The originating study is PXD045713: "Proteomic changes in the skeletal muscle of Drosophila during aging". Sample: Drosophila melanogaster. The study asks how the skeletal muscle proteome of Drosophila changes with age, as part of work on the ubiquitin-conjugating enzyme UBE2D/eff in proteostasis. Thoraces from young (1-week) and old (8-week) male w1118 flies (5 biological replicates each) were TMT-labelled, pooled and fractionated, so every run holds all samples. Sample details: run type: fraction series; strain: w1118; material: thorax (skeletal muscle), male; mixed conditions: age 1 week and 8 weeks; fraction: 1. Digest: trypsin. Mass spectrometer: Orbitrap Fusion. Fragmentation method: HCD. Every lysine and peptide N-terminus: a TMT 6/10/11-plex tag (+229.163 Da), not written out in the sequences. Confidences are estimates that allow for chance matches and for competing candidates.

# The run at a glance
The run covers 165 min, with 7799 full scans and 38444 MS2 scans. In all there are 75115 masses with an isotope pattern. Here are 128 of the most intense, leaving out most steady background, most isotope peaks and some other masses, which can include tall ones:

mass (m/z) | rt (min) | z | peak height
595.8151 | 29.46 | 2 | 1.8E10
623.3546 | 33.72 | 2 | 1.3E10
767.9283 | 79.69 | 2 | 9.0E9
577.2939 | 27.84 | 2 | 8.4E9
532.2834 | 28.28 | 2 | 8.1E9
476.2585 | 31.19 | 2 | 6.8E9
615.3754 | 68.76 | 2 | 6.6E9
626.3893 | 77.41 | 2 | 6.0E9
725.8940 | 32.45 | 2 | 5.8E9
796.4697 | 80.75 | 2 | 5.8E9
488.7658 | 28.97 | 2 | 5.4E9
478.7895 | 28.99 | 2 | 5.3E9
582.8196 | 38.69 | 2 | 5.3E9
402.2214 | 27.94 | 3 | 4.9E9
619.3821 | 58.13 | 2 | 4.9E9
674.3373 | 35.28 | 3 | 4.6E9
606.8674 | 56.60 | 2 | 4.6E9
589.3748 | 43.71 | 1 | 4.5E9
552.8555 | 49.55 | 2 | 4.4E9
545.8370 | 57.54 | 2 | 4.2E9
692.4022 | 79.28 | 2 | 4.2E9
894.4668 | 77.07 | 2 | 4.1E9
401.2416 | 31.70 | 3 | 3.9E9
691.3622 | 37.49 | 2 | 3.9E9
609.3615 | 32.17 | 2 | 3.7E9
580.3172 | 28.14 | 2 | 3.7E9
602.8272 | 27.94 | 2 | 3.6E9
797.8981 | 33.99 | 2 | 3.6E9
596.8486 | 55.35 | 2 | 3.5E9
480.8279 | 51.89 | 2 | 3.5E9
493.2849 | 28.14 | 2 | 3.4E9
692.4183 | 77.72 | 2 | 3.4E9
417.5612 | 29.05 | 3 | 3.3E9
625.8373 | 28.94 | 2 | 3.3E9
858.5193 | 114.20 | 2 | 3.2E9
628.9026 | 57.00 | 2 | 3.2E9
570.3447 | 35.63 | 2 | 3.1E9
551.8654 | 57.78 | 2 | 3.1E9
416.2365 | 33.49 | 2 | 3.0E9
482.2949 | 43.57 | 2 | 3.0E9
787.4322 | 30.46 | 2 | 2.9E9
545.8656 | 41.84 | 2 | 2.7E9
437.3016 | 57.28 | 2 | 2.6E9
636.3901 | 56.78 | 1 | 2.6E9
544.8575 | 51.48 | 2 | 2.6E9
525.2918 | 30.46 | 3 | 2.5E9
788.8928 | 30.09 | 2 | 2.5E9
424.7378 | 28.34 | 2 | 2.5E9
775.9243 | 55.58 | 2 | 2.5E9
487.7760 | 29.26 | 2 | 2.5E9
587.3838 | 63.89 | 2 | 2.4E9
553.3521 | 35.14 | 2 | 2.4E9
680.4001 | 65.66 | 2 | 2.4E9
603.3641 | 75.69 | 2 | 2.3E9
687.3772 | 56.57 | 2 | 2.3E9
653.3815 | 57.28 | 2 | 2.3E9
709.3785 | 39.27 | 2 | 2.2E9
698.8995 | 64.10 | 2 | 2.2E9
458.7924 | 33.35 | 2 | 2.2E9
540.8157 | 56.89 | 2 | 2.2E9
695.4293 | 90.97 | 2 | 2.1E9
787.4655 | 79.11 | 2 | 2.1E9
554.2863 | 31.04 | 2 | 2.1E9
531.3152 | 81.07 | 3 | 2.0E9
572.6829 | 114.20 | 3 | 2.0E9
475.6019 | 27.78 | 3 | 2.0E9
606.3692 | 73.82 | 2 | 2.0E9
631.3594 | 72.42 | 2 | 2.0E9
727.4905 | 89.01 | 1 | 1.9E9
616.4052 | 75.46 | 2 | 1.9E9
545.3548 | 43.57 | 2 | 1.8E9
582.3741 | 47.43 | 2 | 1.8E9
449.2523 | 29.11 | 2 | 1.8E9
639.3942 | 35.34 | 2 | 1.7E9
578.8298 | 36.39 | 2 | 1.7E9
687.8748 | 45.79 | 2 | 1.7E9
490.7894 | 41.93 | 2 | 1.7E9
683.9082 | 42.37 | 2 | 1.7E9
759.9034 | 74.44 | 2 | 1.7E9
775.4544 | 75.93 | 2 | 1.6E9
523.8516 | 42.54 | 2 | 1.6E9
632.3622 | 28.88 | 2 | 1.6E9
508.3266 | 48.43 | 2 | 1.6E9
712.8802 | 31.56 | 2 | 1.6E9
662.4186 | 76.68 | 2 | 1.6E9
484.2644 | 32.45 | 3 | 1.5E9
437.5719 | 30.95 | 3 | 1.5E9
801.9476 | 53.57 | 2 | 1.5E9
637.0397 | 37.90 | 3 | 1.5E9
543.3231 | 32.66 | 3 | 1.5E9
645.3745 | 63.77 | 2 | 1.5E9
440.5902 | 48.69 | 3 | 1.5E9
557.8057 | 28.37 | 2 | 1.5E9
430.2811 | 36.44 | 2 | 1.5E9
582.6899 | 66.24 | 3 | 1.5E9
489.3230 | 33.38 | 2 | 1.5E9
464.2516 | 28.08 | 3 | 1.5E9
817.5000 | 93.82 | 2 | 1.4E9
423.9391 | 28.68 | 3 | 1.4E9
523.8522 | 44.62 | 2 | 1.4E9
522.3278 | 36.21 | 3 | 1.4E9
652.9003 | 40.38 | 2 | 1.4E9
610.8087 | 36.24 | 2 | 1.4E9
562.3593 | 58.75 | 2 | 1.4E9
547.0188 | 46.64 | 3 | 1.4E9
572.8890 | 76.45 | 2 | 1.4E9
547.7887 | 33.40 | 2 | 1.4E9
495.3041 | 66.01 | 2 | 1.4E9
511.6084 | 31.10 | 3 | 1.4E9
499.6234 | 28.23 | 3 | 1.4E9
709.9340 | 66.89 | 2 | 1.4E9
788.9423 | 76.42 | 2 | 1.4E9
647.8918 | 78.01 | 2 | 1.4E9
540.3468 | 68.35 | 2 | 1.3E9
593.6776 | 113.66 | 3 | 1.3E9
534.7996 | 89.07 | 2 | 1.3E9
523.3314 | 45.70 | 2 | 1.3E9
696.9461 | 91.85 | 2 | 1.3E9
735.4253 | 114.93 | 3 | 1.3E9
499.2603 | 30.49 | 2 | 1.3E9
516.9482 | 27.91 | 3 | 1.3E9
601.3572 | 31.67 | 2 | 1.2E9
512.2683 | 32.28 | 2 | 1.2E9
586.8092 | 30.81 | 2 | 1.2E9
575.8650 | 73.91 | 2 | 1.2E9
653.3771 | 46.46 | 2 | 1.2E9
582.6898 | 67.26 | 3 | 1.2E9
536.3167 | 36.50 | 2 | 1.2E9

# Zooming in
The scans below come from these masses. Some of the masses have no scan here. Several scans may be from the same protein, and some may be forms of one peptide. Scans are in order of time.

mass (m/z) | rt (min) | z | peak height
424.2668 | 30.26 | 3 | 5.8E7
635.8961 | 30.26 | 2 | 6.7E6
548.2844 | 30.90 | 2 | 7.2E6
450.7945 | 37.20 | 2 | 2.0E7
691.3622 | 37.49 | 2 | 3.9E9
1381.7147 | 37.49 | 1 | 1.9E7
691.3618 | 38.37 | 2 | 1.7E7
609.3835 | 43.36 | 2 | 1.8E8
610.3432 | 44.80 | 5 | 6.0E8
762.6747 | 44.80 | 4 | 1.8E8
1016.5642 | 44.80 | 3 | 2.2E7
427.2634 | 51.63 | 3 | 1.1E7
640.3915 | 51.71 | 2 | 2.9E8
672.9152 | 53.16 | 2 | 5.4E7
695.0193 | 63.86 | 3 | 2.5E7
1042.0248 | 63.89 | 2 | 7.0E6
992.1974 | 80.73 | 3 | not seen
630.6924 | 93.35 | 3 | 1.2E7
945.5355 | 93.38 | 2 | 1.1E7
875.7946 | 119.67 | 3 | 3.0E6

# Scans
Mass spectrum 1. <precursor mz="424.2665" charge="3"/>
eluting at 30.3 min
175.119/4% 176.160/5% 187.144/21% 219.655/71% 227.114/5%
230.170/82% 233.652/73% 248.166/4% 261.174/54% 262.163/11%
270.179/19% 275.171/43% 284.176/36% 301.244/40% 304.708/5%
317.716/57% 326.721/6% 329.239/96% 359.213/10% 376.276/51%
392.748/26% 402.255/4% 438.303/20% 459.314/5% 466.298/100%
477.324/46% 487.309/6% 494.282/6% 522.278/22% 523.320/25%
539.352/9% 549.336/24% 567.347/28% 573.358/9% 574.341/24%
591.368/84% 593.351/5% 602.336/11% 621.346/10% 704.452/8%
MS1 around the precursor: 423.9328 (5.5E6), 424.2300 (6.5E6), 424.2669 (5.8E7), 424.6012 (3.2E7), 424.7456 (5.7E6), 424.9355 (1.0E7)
Sequences that fit:
1. VHTINTK (99%)
Protein: LD27581p (Syx13, Q9VU45)
Matched peaks: 376.276 is y1 | 477.324 is y2 | 591.368 is y3 | 704.452 is y4 | 329.239 is b1 | 466.298 is b2 | 233.652 is b2^2+ | 567.347 is b3 | 284.176 is b3^2+ | 459.314 is y2-H2O | 573.358 is y3-H2O | 574.341 is y3-NH3 | 549.336 is b3-H2O | 275.171 is b3-H2O^2+ | 301.244 is a1 | 438.303 is a2 | 539.352 is a3 | 230.170 is whole tag

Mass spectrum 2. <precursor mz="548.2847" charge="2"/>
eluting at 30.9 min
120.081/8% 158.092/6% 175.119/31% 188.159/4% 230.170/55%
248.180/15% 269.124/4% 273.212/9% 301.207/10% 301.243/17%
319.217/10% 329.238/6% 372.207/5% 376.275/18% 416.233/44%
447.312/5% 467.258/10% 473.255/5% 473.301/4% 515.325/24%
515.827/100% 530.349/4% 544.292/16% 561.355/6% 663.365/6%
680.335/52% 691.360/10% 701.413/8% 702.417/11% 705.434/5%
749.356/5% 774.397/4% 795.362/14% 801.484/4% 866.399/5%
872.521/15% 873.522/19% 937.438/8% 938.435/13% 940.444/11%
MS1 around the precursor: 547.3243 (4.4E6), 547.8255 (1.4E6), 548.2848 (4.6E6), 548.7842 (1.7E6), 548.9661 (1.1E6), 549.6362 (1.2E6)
Sequences that fit:
1. ADGAFTER (99%)
Protein: MAP kinase-activated protein kinase 2 (MAPk-Ak2, P49071)
Matched peaks: 175.119 is y1 | 680.335 is y6 | 795.362 is y7 | 301.207 is b1 | 416.233 is b2 | 473.255 is b3 | 544.292 is b4 | 691.360 is b5 | 158.092 is y1-NH3 | 774.397 is b6-H2O | 273.212 is a1 | 663.365 is a5 | 120.081 is imm(F) | 230.170 is whole tag

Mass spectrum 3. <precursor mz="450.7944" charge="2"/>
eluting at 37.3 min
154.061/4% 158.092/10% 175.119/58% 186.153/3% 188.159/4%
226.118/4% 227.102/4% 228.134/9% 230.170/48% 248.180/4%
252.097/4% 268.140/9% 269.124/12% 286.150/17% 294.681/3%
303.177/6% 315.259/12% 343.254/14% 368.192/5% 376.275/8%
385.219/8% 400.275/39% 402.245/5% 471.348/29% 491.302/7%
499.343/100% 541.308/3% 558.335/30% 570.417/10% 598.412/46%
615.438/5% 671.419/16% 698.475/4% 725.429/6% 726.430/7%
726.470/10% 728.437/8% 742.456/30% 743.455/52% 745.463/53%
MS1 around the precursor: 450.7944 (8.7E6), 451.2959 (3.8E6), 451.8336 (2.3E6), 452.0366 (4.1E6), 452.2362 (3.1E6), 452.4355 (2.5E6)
Sequences that fit: no confident match

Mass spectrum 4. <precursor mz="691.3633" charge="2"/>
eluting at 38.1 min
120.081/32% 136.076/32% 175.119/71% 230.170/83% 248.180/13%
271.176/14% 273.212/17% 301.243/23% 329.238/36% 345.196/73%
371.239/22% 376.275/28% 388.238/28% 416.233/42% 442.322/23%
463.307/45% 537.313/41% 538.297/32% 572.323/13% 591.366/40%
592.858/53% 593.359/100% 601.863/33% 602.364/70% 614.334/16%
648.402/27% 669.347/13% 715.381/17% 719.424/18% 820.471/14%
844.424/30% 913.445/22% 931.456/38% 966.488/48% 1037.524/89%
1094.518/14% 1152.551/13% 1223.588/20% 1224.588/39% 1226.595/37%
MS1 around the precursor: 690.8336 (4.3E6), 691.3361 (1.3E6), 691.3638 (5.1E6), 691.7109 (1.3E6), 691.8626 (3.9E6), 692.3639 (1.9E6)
Sequences that fit:
1. DAPTTESYLR (99%)
Protein: Z band alternatively spliced PDZ-motif protein 66, isoform E (Zasp66, Q8IQB4)
Matched peaks: 175.119 is y1 | 538.297 is y4 | 966.488 is y8 | 1037.524 is y9 | 345.196 is b1 | 416.233 is b2 | 614.334 is b4 | 715.381 is b5 | 844.424 is b6 | 931.456 is b7 | 1094.518 is b8 | 271.176 is y2-NH3 | 913.445 is b7-H2O | 388.238 is a2 | 136.076 is imm(Y) | 230.170 is whole tag

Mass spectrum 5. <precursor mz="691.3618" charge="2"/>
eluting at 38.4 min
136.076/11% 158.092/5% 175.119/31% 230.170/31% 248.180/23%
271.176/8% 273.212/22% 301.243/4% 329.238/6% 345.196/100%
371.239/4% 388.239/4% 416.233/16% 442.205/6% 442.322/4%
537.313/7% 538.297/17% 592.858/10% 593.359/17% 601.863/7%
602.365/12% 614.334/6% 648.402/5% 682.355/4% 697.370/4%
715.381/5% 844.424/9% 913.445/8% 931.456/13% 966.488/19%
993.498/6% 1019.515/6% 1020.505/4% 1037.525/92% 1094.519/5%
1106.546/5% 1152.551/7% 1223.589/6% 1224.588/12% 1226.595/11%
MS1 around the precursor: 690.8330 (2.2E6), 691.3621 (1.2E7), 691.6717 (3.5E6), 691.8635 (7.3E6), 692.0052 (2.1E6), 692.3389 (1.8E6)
The same precursor as scan 4 and at about the same time. Recurring here: scan 4's b5, b6, b7, b8, y1, y4, y8 and y9.
Sequences that fit:
1. DAPTTESYLR (99%)
Protein: Z band alternatively spliced PDZ-motif protein 66, isoform E (Zasp66, Q8IQB4)
Matched peaks: 175.119 is y1 | 538.297 is y4 | 966.488 is y8 | 1037.525 is y9 | 345.196 is b1 | 416.233 is b2 | 614.334 is b4 | 715.381 is b5 | 844.424 is b6 | 931.456 is b7 | 1094.519 is b8 | 158.092 is y1-NH3 | 271.176 is y2-NH3 | 1019.515 is y9-H2O | 1020.505 is y9-NH3 | 697.370 is b5-H2O | 913.445 is b7-H2O | 388.239 is a2 | 682.355 is prec-H2O^2+ | 136.076 is imm(Y) | 230.170 is whole tag

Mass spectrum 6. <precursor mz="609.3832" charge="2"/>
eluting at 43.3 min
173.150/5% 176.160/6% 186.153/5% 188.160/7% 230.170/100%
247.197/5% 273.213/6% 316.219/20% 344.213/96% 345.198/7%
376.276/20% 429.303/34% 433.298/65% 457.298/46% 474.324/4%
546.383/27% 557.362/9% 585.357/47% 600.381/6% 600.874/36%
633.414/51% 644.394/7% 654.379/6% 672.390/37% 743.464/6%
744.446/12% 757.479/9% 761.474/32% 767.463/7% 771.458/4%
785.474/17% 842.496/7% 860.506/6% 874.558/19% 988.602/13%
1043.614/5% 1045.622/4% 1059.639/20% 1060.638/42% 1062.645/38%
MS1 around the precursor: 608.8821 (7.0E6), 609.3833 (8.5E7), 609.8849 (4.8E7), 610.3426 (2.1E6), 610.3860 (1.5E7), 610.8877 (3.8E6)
Sequences that fit:
1. NIQSIGK (99%)
Protein: Mitochondrial-processing peptidase subunit beta (UQCR-C1, Q9VFF0)
Matched peaks: 376.276 is y1 | 433.298 is y2 | 546.383 is y3 | 633.414 is y4 | 761.474 is y5 | 874.558 is y6 | 344.213 is b1 | 457.298 is b2 | 585.357 is b3 | 672.390 is b4 | 785.474 is b5 | 842.496 is b6 | 743.464 is y5-H2O | 744.446 is y5-NH3 | 654.379 is b4-H2O | 767.463 is b5-H2O | 316.219 is a1 | 429.303 is a2 | 557.362 is a3 | 644.394 is a4 | 757.479 is a5 | 600.381 is prec-H2O^2+ | 600.874 is prec-NH3^2+ | 230.170 is whole tag

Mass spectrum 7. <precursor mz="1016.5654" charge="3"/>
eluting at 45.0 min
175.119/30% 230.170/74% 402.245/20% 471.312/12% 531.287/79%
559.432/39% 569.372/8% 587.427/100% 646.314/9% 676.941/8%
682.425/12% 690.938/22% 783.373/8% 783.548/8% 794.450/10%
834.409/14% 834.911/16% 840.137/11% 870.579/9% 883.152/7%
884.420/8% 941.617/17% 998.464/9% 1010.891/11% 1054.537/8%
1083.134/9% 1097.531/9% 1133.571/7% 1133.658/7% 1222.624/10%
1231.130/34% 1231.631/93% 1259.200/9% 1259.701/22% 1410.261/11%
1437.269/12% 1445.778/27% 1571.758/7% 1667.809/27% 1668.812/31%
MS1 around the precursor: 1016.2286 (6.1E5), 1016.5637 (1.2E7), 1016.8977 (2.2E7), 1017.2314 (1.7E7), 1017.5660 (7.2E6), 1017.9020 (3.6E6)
Sequences that fit:
1. KPVSAPVSRPPYNVVNTHDENIR (99%)
Protein: Z band alternatively spliced PDZ-motif protein 66, isoform E (Zasp66, Q8IQB4)
Matched peaks: 175.119 is y1 | 402.245 is y3 | 531.287 is y4 | 646.314 is y5 | 783.373 is y6 | 884.420 is y7 | 998.464 is y8 | 1097.531 is y9 | 1667.809 is y14 | 834.409 is y14^2+ | 1231.130 is y22^2+ | 587.427 is b1 | 783.548 is b3 | 870.579 is b4 | 941.617 is b5 | 471.312 is b5^2+ | 569.372 is b7^2+ | 690.938 is b9^2+ | 1259.200 is b19^2+ | 1222.624 is y22-NH3^2+ | 682.425 is b9-NH3^2+ | 559.432 is a1 | 1010.891 is prec-NH3^3+ | 230.170 is whole tag | 834.911 is y14^2+ iso1 | 1231.631 is y22^2+ iso1 | 1259.701 is b19^2+ iso1 | 1668.812 is y14 iso1

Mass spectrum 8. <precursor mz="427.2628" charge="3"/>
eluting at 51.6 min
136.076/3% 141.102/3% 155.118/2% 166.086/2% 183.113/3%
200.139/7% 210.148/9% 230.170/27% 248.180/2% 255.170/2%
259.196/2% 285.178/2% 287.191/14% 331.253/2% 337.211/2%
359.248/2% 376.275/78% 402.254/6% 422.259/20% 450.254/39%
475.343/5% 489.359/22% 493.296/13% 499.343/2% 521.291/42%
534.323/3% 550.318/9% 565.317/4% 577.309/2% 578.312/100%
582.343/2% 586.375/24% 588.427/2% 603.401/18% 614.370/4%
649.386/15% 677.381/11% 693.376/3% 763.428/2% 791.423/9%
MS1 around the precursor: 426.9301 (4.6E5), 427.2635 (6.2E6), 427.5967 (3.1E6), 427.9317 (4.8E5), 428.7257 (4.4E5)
Sequences that fit:
1. GYAGVNLK (99%)
Protein: Regucalcin (smp-30, H8F4T3)
Matched peaks: 376.275 is y1 | 489.359 is y2 | 603.401 is y3 | 287.191 is b1 | 450.254 is b2 | 521.291 is b3 | 578.312 is b4 | 677.381 is b5 | 791.423 is b6 | 359.248 is y1-NH3 | 586.375 is y3-NH3 | 259.196 is a1 | 422.259 is a2 | 493.296 is a3 | 550.318 is a4 | 649.386 is a5 | 763.428 is a6 | 136.076 is imm(Y) | 230.170 is whole tag

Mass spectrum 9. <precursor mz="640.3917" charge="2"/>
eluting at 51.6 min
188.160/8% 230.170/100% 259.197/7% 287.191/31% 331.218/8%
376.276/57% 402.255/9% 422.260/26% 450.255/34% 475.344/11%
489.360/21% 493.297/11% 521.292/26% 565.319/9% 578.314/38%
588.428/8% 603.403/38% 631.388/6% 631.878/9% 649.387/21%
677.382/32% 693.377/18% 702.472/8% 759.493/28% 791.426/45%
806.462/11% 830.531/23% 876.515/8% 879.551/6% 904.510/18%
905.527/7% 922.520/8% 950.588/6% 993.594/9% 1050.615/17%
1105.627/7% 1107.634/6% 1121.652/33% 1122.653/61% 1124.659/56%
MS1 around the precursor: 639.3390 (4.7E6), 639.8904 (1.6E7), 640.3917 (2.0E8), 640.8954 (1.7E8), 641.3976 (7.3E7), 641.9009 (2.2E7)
The same neutral mass as scan 8, in a different charge state and at about the same time. Shared peaks include that scan's b2, b3, b4, b5, b6, y1, y2 and y3.
Sequences that fit:
1. GYAGVNLK (99%)
Protein: Regucalcin (smp-30, H8F4T3)
Matched peaks: 376.276 is y1 | 489.360 is y2 | 603.403 is y3 | 702.472 is y4 | 759.493 is y5 | 830.531 is y6 | 993.594 is y7 | 287.191 is b1 | 450.255 is b2 | 521.292 is b3 | 578.314 is b4 | 677.382 is b5 | 791.426 is b6 | 904.510 is b7 | 259.197 is a1 | 422.260 is a2 | 493.297 is a3 | 649.387 is a5 | 876.515 is a7 | 631.388 is prec-H2O^2+ | 631.878 is prec-NH3^2+ | 230.170 is whole tag
Likely interfering peptide: TAYQIVK/2 at m/z 640.90, with 402.255 is b2 | 475.344 is y2 | 565.319 is b3 | 588.428 is y3 | 693.377 is b4 | 806.462 is b5 | 879.551 is y5 | 905.527 is b6 | 950.588 is y6

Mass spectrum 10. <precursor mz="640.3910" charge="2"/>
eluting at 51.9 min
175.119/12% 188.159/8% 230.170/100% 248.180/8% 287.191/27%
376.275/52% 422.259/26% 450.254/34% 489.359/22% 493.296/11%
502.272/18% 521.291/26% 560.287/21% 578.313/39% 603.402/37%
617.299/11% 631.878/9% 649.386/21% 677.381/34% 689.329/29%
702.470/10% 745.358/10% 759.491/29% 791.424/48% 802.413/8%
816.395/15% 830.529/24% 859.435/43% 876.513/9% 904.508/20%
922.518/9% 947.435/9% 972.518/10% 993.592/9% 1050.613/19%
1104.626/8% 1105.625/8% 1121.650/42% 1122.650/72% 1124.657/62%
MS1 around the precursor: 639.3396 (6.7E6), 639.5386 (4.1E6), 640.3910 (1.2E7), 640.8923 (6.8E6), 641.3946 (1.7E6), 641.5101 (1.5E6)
The same neutral mass as scan 8, in a different charge state and at about the same time. The peaks in common include scan 8's b2, b3, b4, b5, b6, y1, y2 and y3.
Sequences that fit:
1. GYAGVNLK (99%)
Protein: Regucalcin (smp-30, H8F4T3)
Matched peaks: 376.275 is y1 | 489.359 is y2 | 603.402 is y3 | 702.470 is y4 | 759.491 is y5 | 830.529 is y6 | 993.592 is y7 | 287.191 is b1 | 450.254 is b2 | 521.291 is b3 | 578.313 is b4 | 677.381 is b5 | 791.424 is b6 | 904.508 is b7 | 422.259 is a2 | 493.296 is a3 | 649.386 is a5 | 876.513 is a7 | 631.878 is prec-NH3^2+ | 230.170 is whole tag
Likely interfering peptide: SQDELGLMAQDAQQR/3 at m/z 640.32, with 175.119 is y1 | 502.272 is y4 | 560.287 is b3 | 617.299 is y5 | 689.329 is b4 | 745.358 is y6 | 802.413 is b5 | 816.395 is y7 | 859.435 is b6 | 947.435 is y8 | 972.518 is b7

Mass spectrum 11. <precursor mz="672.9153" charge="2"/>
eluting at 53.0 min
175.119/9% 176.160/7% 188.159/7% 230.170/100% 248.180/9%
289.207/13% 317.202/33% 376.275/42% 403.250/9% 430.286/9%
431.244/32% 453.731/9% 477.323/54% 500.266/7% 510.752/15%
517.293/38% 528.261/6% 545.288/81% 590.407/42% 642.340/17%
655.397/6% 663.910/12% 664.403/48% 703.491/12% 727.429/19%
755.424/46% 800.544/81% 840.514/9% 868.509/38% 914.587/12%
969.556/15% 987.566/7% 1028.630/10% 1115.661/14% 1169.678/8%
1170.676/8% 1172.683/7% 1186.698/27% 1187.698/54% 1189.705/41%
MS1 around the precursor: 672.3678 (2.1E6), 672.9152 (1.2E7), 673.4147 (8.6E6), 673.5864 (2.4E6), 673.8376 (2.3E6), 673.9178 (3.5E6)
Sequences that fit:
1. SNNPLLTK (99%)
Protein: MAP kinase-activated protein kinase 2 (MAPk-Ak2, P49071)
Matched peaks: 376.275 is y1 | 477.323 is y2 | 590.407 is y3 | 703.491 is y4 | 800.544 is y5 | 914.587 is y6 | 1028.630 is y7 | 317.202 is b1 | 431.244 is b2 | 545.288 is b3 | 642.340 is b4 | 755.424 is b5 | 868.509 is b6 | 969.556 is b7 | 528.261 is b3-NH3 | 289.207 is a1 | 403.250 is a2 | 517.293 is a3 | 727.429 is a5 | 840.514 is a6 | 663.910 is prec-H2O^2+ | 664.403 is prec-NH3^2+ | 230.170 is whole tag

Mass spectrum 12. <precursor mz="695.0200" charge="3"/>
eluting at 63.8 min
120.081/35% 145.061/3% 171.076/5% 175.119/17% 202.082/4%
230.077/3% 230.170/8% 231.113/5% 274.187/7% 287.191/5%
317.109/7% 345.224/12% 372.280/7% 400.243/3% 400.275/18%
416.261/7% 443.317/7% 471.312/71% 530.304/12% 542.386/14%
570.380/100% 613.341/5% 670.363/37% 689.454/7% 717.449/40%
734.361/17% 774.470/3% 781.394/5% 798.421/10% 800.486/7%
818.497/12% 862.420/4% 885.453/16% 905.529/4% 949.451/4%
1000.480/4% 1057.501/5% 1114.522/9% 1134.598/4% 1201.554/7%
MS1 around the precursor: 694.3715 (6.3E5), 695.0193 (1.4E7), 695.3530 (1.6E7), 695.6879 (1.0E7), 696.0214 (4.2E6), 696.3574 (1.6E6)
Sequences that fit:
1. GLAVFTSGGDSQGM[Oxidation]NAAVR (99%)
Protein: ATP-dependent 6-phosphofructokinase (Pfk, P52034)
Matched peaks: 175.119 is y1 | 274.187 is y2 | 345.224 is y3 | 416.261 is y4 | 530.304 is y5 | 734.361 is y7 | 862.420 is y8 | 949.451 is y9 | 287.191 is b1 | 400.275 is b2 | 471.312 is b3 | 570.380 is b4 | 717.449 is b5 | 818.497 is b6 | 905.529 is b7 | 1134.598 is b10 | 613.341 is y6-CH4SO | 670.363 is y7-CH4SO | 798.421 is y8-CH4SO | 885.453 is y9-CH4SO | 1000.480 is y10-CH4SO | 1057.501 is y11-CH4SO | 1114.522 is y12-CH4SO | 1201.554 is y13-CH4SO | 800.486 is b6-H2O | 372.280 is a2 | 443.317 is a3 | 542.386 is a4 | 689.454 is a5 | 145.061 is internal-SG | 202.082 is internal-SGG | 230.077 is internal-GGD | 317.109 is internal-SGGD | 120.081 is imm(F) | 230.170 is whole tag

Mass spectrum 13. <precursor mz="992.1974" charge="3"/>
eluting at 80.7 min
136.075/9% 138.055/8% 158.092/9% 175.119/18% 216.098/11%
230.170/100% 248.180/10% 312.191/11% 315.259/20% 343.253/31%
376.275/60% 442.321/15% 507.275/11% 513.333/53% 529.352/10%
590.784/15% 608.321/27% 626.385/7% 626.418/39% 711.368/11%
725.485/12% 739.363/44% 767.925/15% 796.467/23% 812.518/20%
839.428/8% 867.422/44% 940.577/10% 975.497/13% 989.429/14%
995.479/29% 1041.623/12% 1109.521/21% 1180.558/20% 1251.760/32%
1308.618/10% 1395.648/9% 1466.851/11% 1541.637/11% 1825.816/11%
Sequences that fit:
1. YNTMQQNAQSINTPLTQSVLHK (99%)
Protein: Rabconnectin-3B, isoform A (Rbcn-3B, Q9W543)
Matched peaks: 376.275 is y1 | 513.333 is y2 | 626.418 is y3 | 725.485 is y4 | 812.518 is y5 | 940.577 is y6 | 1041.623 is y7 | 1251.760 is y9 | 626.385 is y9^2+ | 1466.851 is y11 | 507.275 is b2 | 608.321 is b3 | 739.363 is b4 | 867.422 is b5 | 995.479 is b6 | 1109.521 is b7 | 1180.558 is b8 | 1308.618 is b9 | 1395.648 is b10 | 711.368 is a4 | 839.428 is a5 | 216.098 is internal-NT | 312.191 is internal-TPL | 136.075 is imm(Y) | 230.170 is whole tag

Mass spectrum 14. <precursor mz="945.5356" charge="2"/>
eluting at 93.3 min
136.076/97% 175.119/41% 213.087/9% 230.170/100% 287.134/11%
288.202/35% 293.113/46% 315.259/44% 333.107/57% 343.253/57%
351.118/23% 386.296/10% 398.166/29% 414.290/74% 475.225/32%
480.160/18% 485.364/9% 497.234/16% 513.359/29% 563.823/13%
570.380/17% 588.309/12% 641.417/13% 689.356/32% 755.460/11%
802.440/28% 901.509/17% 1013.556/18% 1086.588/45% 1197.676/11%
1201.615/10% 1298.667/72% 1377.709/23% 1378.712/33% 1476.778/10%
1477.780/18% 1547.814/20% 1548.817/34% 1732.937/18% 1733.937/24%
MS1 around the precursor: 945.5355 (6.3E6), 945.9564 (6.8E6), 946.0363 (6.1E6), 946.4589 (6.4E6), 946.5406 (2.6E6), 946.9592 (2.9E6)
Sequences that fit:
1. IAVGANSGNLAIYELR (99%)
Protein: Rabconnectin-3B, isoform A (Rbcn-3B, Q9W543)
Matched peaks: 175.119 is y1 | 288.202 is y2 | 1377.709 is y13 | 689.356 is y13^2+ | 1476.778 is y14 | 1547.814 is y15 | 343.253 is b1 | 414.290 is b2 | 513.359 is b3 | 570.380 is b4 | 641.417 is b5 | 755.460 is b6 | 1013.556 is b9 | 1197.676 is b11 | 315.259 is a1 | 386.296 is a2 | 485.364 is a3 | 293.113 is internal-YE | 136.076 is imm(Y) | 230.170 is whole tag | 1378.712 is y13 iso1 | 1477.780 is y14 iso1 | 1548.817 is y15 iso1

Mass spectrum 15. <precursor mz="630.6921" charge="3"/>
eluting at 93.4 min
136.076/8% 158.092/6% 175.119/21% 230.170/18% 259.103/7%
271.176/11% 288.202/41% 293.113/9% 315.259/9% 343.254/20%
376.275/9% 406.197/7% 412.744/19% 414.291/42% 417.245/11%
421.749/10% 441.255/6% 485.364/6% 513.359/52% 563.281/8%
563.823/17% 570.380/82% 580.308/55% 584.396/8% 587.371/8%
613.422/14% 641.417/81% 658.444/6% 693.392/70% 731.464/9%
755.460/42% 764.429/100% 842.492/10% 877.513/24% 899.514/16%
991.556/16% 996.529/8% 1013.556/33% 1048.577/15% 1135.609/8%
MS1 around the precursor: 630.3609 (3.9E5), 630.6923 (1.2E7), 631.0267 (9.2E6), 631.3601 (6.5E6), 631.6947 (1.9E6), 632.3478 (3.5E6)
Same neutral mass as scan 14, at another charge and at about the same time. Recurring here: that scan's b2, b3, b4, b5, b6, b9, y1 and y2.
Sequences that fit:
1. IAVGANSGNLAIYELR (99%)
Protein: Rabconnectin-3B, isoform A (Rbcn-3B, Q9W543)
Matched peaks: 175.119 is y1 | 288.202 is y2 | 417.245 is y3 | 580.308 is y4 | 693.392 is y5 | 764.429 is y6 | 877.513 is y7 | 991.556 is y8 | 1048.577 is y9 | 1135.609 is y10 | 343.254 is b1 | 414.291 is b2 | 513.359 is b3 | 570.380 is b4 | 641.417 is b5 | 755.460 is b6 | 842.492 is b7 | 899.514 is b8 | 1013.556 is b9 | 158.092 is y1-NH3 | 271.176 is y2-NH3 | 563.281 is y4-NH3 | 996.529 is b9-NH3 | 315.259 is a1 | 485.364 is a3 | 613.422 is a5 | 259.103 is internal-NSG | 293.113 is internal-YE | 406.197 is internal-IYE | 136.076 is imm(Y) | 230.170 is whole tag

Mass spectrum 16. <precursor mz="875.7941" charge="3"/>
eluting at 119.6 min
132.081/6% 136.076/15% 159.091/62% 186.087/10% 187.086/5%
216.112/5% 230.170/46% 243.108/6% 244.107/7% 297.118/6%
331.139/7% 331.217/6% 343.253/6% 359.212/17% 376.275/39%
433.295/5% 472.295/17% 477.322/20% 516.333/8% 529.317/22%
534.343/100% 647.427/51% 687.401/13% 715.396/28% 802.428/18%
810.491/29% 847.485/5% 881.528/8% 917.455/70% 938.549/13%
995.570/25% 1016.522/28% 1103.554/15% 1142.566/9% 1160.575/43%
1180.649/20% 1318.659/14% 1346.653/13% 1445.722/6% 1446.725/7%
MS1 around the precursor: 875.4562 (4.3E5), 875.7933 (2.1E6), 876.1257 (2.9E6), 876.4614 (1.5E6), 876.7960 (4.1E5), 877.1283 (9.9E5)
Sequences that fit:
1. ELGWSDVSGWVGQGGAYLGTK (99%)
Protein: ATP-dependent 6-phosphofructokinase (Pfk, P52034)
Matched peaks: 376.275 is y1 | 477.322 is y2 | 534.343 is y3 | 647.427 is y4 | 810.491 is y5 | 881.528 is y6 | 938.549 is y7 | 995.570 is y8 | 1180.649 is y10 | 359.212 is b1 | 472.295 is b2 | 529.317 is b3 | 715.396 is b4 | 802.428 is b5 | 917.455 is b6 | 1016.522 is b7 | 1103.554 is b8 | 1160.575 is b9 | 1346.653 is b10 | 1445.722 is b11 | 516.333 is y3-H2O | 1142.566 is b9-H2O | 331.217 is a1 | 687.401 is a4 | 1318.659 is a10 | 186.087 is internal-GQ | 216.112 is internal-GW-CO | 243.108 is internal-GQG | 244.107 is internal-GW | 331.139 is internal-GWS | 136.076 is imm(Y) | 159.091 is imm(W) | 230.170 is whole tag | 1446.725 is b11 iso1

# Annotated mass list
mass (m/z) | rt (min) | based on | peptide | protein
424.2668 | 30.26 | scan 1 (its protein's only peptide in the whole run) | VHTINTK | Syx13 (rests on one peptide)
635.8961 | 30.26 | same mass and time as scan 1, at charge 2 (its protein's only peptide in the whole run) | VHTINTK | Syx13 (rests on one peptide)
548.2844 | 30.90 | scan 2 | ADGAFTER | MAPk-Ak2
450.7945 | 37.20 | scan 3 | unlabelled | -
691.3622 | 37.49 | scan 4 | DAPTTESYLR | Zasp66
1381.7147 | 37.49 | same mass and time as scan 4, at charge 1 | DAPTTESYLR | Zasp66
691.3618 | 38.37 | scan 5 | DAPTTESYLR | Zasp66
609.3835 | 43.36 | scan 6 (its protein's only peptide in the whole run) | NIQSIGK | UQCR-C1 (rests on one peptide)
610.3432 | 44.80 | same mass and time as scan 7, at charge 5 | KPVSAPVSRPPYNVVNTHDENIR | Zasp66
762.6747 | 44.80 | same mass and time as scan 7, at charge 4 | KPVSAPVSRPPYNVVNTHDENIR | Zasp66
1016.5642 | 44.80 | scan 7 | KPVSAPVSRPPYNVVNTHDENIR | Zasp66
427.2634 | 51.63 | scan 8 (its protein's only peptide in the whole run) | GYAGVNLK | smp-30 (rests on one peptide)
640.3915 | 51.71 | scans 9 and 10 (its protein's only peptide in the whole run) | GYAGVNLK | smp-30 (rests on one peptide)
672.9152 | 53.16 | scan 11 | SNNPLLTK | MAPk-Ak2
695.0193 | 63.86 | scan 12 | GLAVFTSGGDSQGM[Oxidation]NAAVR | Pfk
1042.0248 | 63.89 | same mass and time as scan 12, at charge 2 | GLAVFTSGGDSQGM[Oxidation]NAAVR | Pfk
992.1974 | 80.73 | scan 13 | YNTMQQNAQSINTPLTQSVLHK | Rbcn-3B
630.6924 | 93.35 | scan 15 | IAVGANSGNLAIYELR | Rbcn-3B
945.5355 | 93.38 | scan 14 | IAVGANSGNLAIYELR | Rbcn-3B
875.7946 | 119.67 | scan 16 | ELGWSDVSGWVGQGGAYLGTK | Pfk

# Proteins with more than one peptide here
- Scans 2 and 11: 2 peptides of MAP kinase-activated protein kinase 2 (MAPk-Ak2, P49071). These scans cover residues 110-117 and 334-341 of its 359 residues.
- Scans 4, 5 and 7: 2 peptides of Z band alternatively spliced PDZ-motif protein 66, isoform E (Zasp66, Q8IQB4). These scans cover residues 235-244 and 390-412 of its 430 residues.
- Scans 12 and 16: 2 peptides of ATP-dependent 6-phosphofructokinase (Pfk, P52034). These scans cover residues 19-37 and 459-479 of its 788 residues.
- Scans 13, 14 and 15: 2 peptides of Rabconnectin-3B, isoform A (Rbcn-3B, Q9W543). These scans cover residues 1322-1343 and 1410-1425 of its 1525 residues.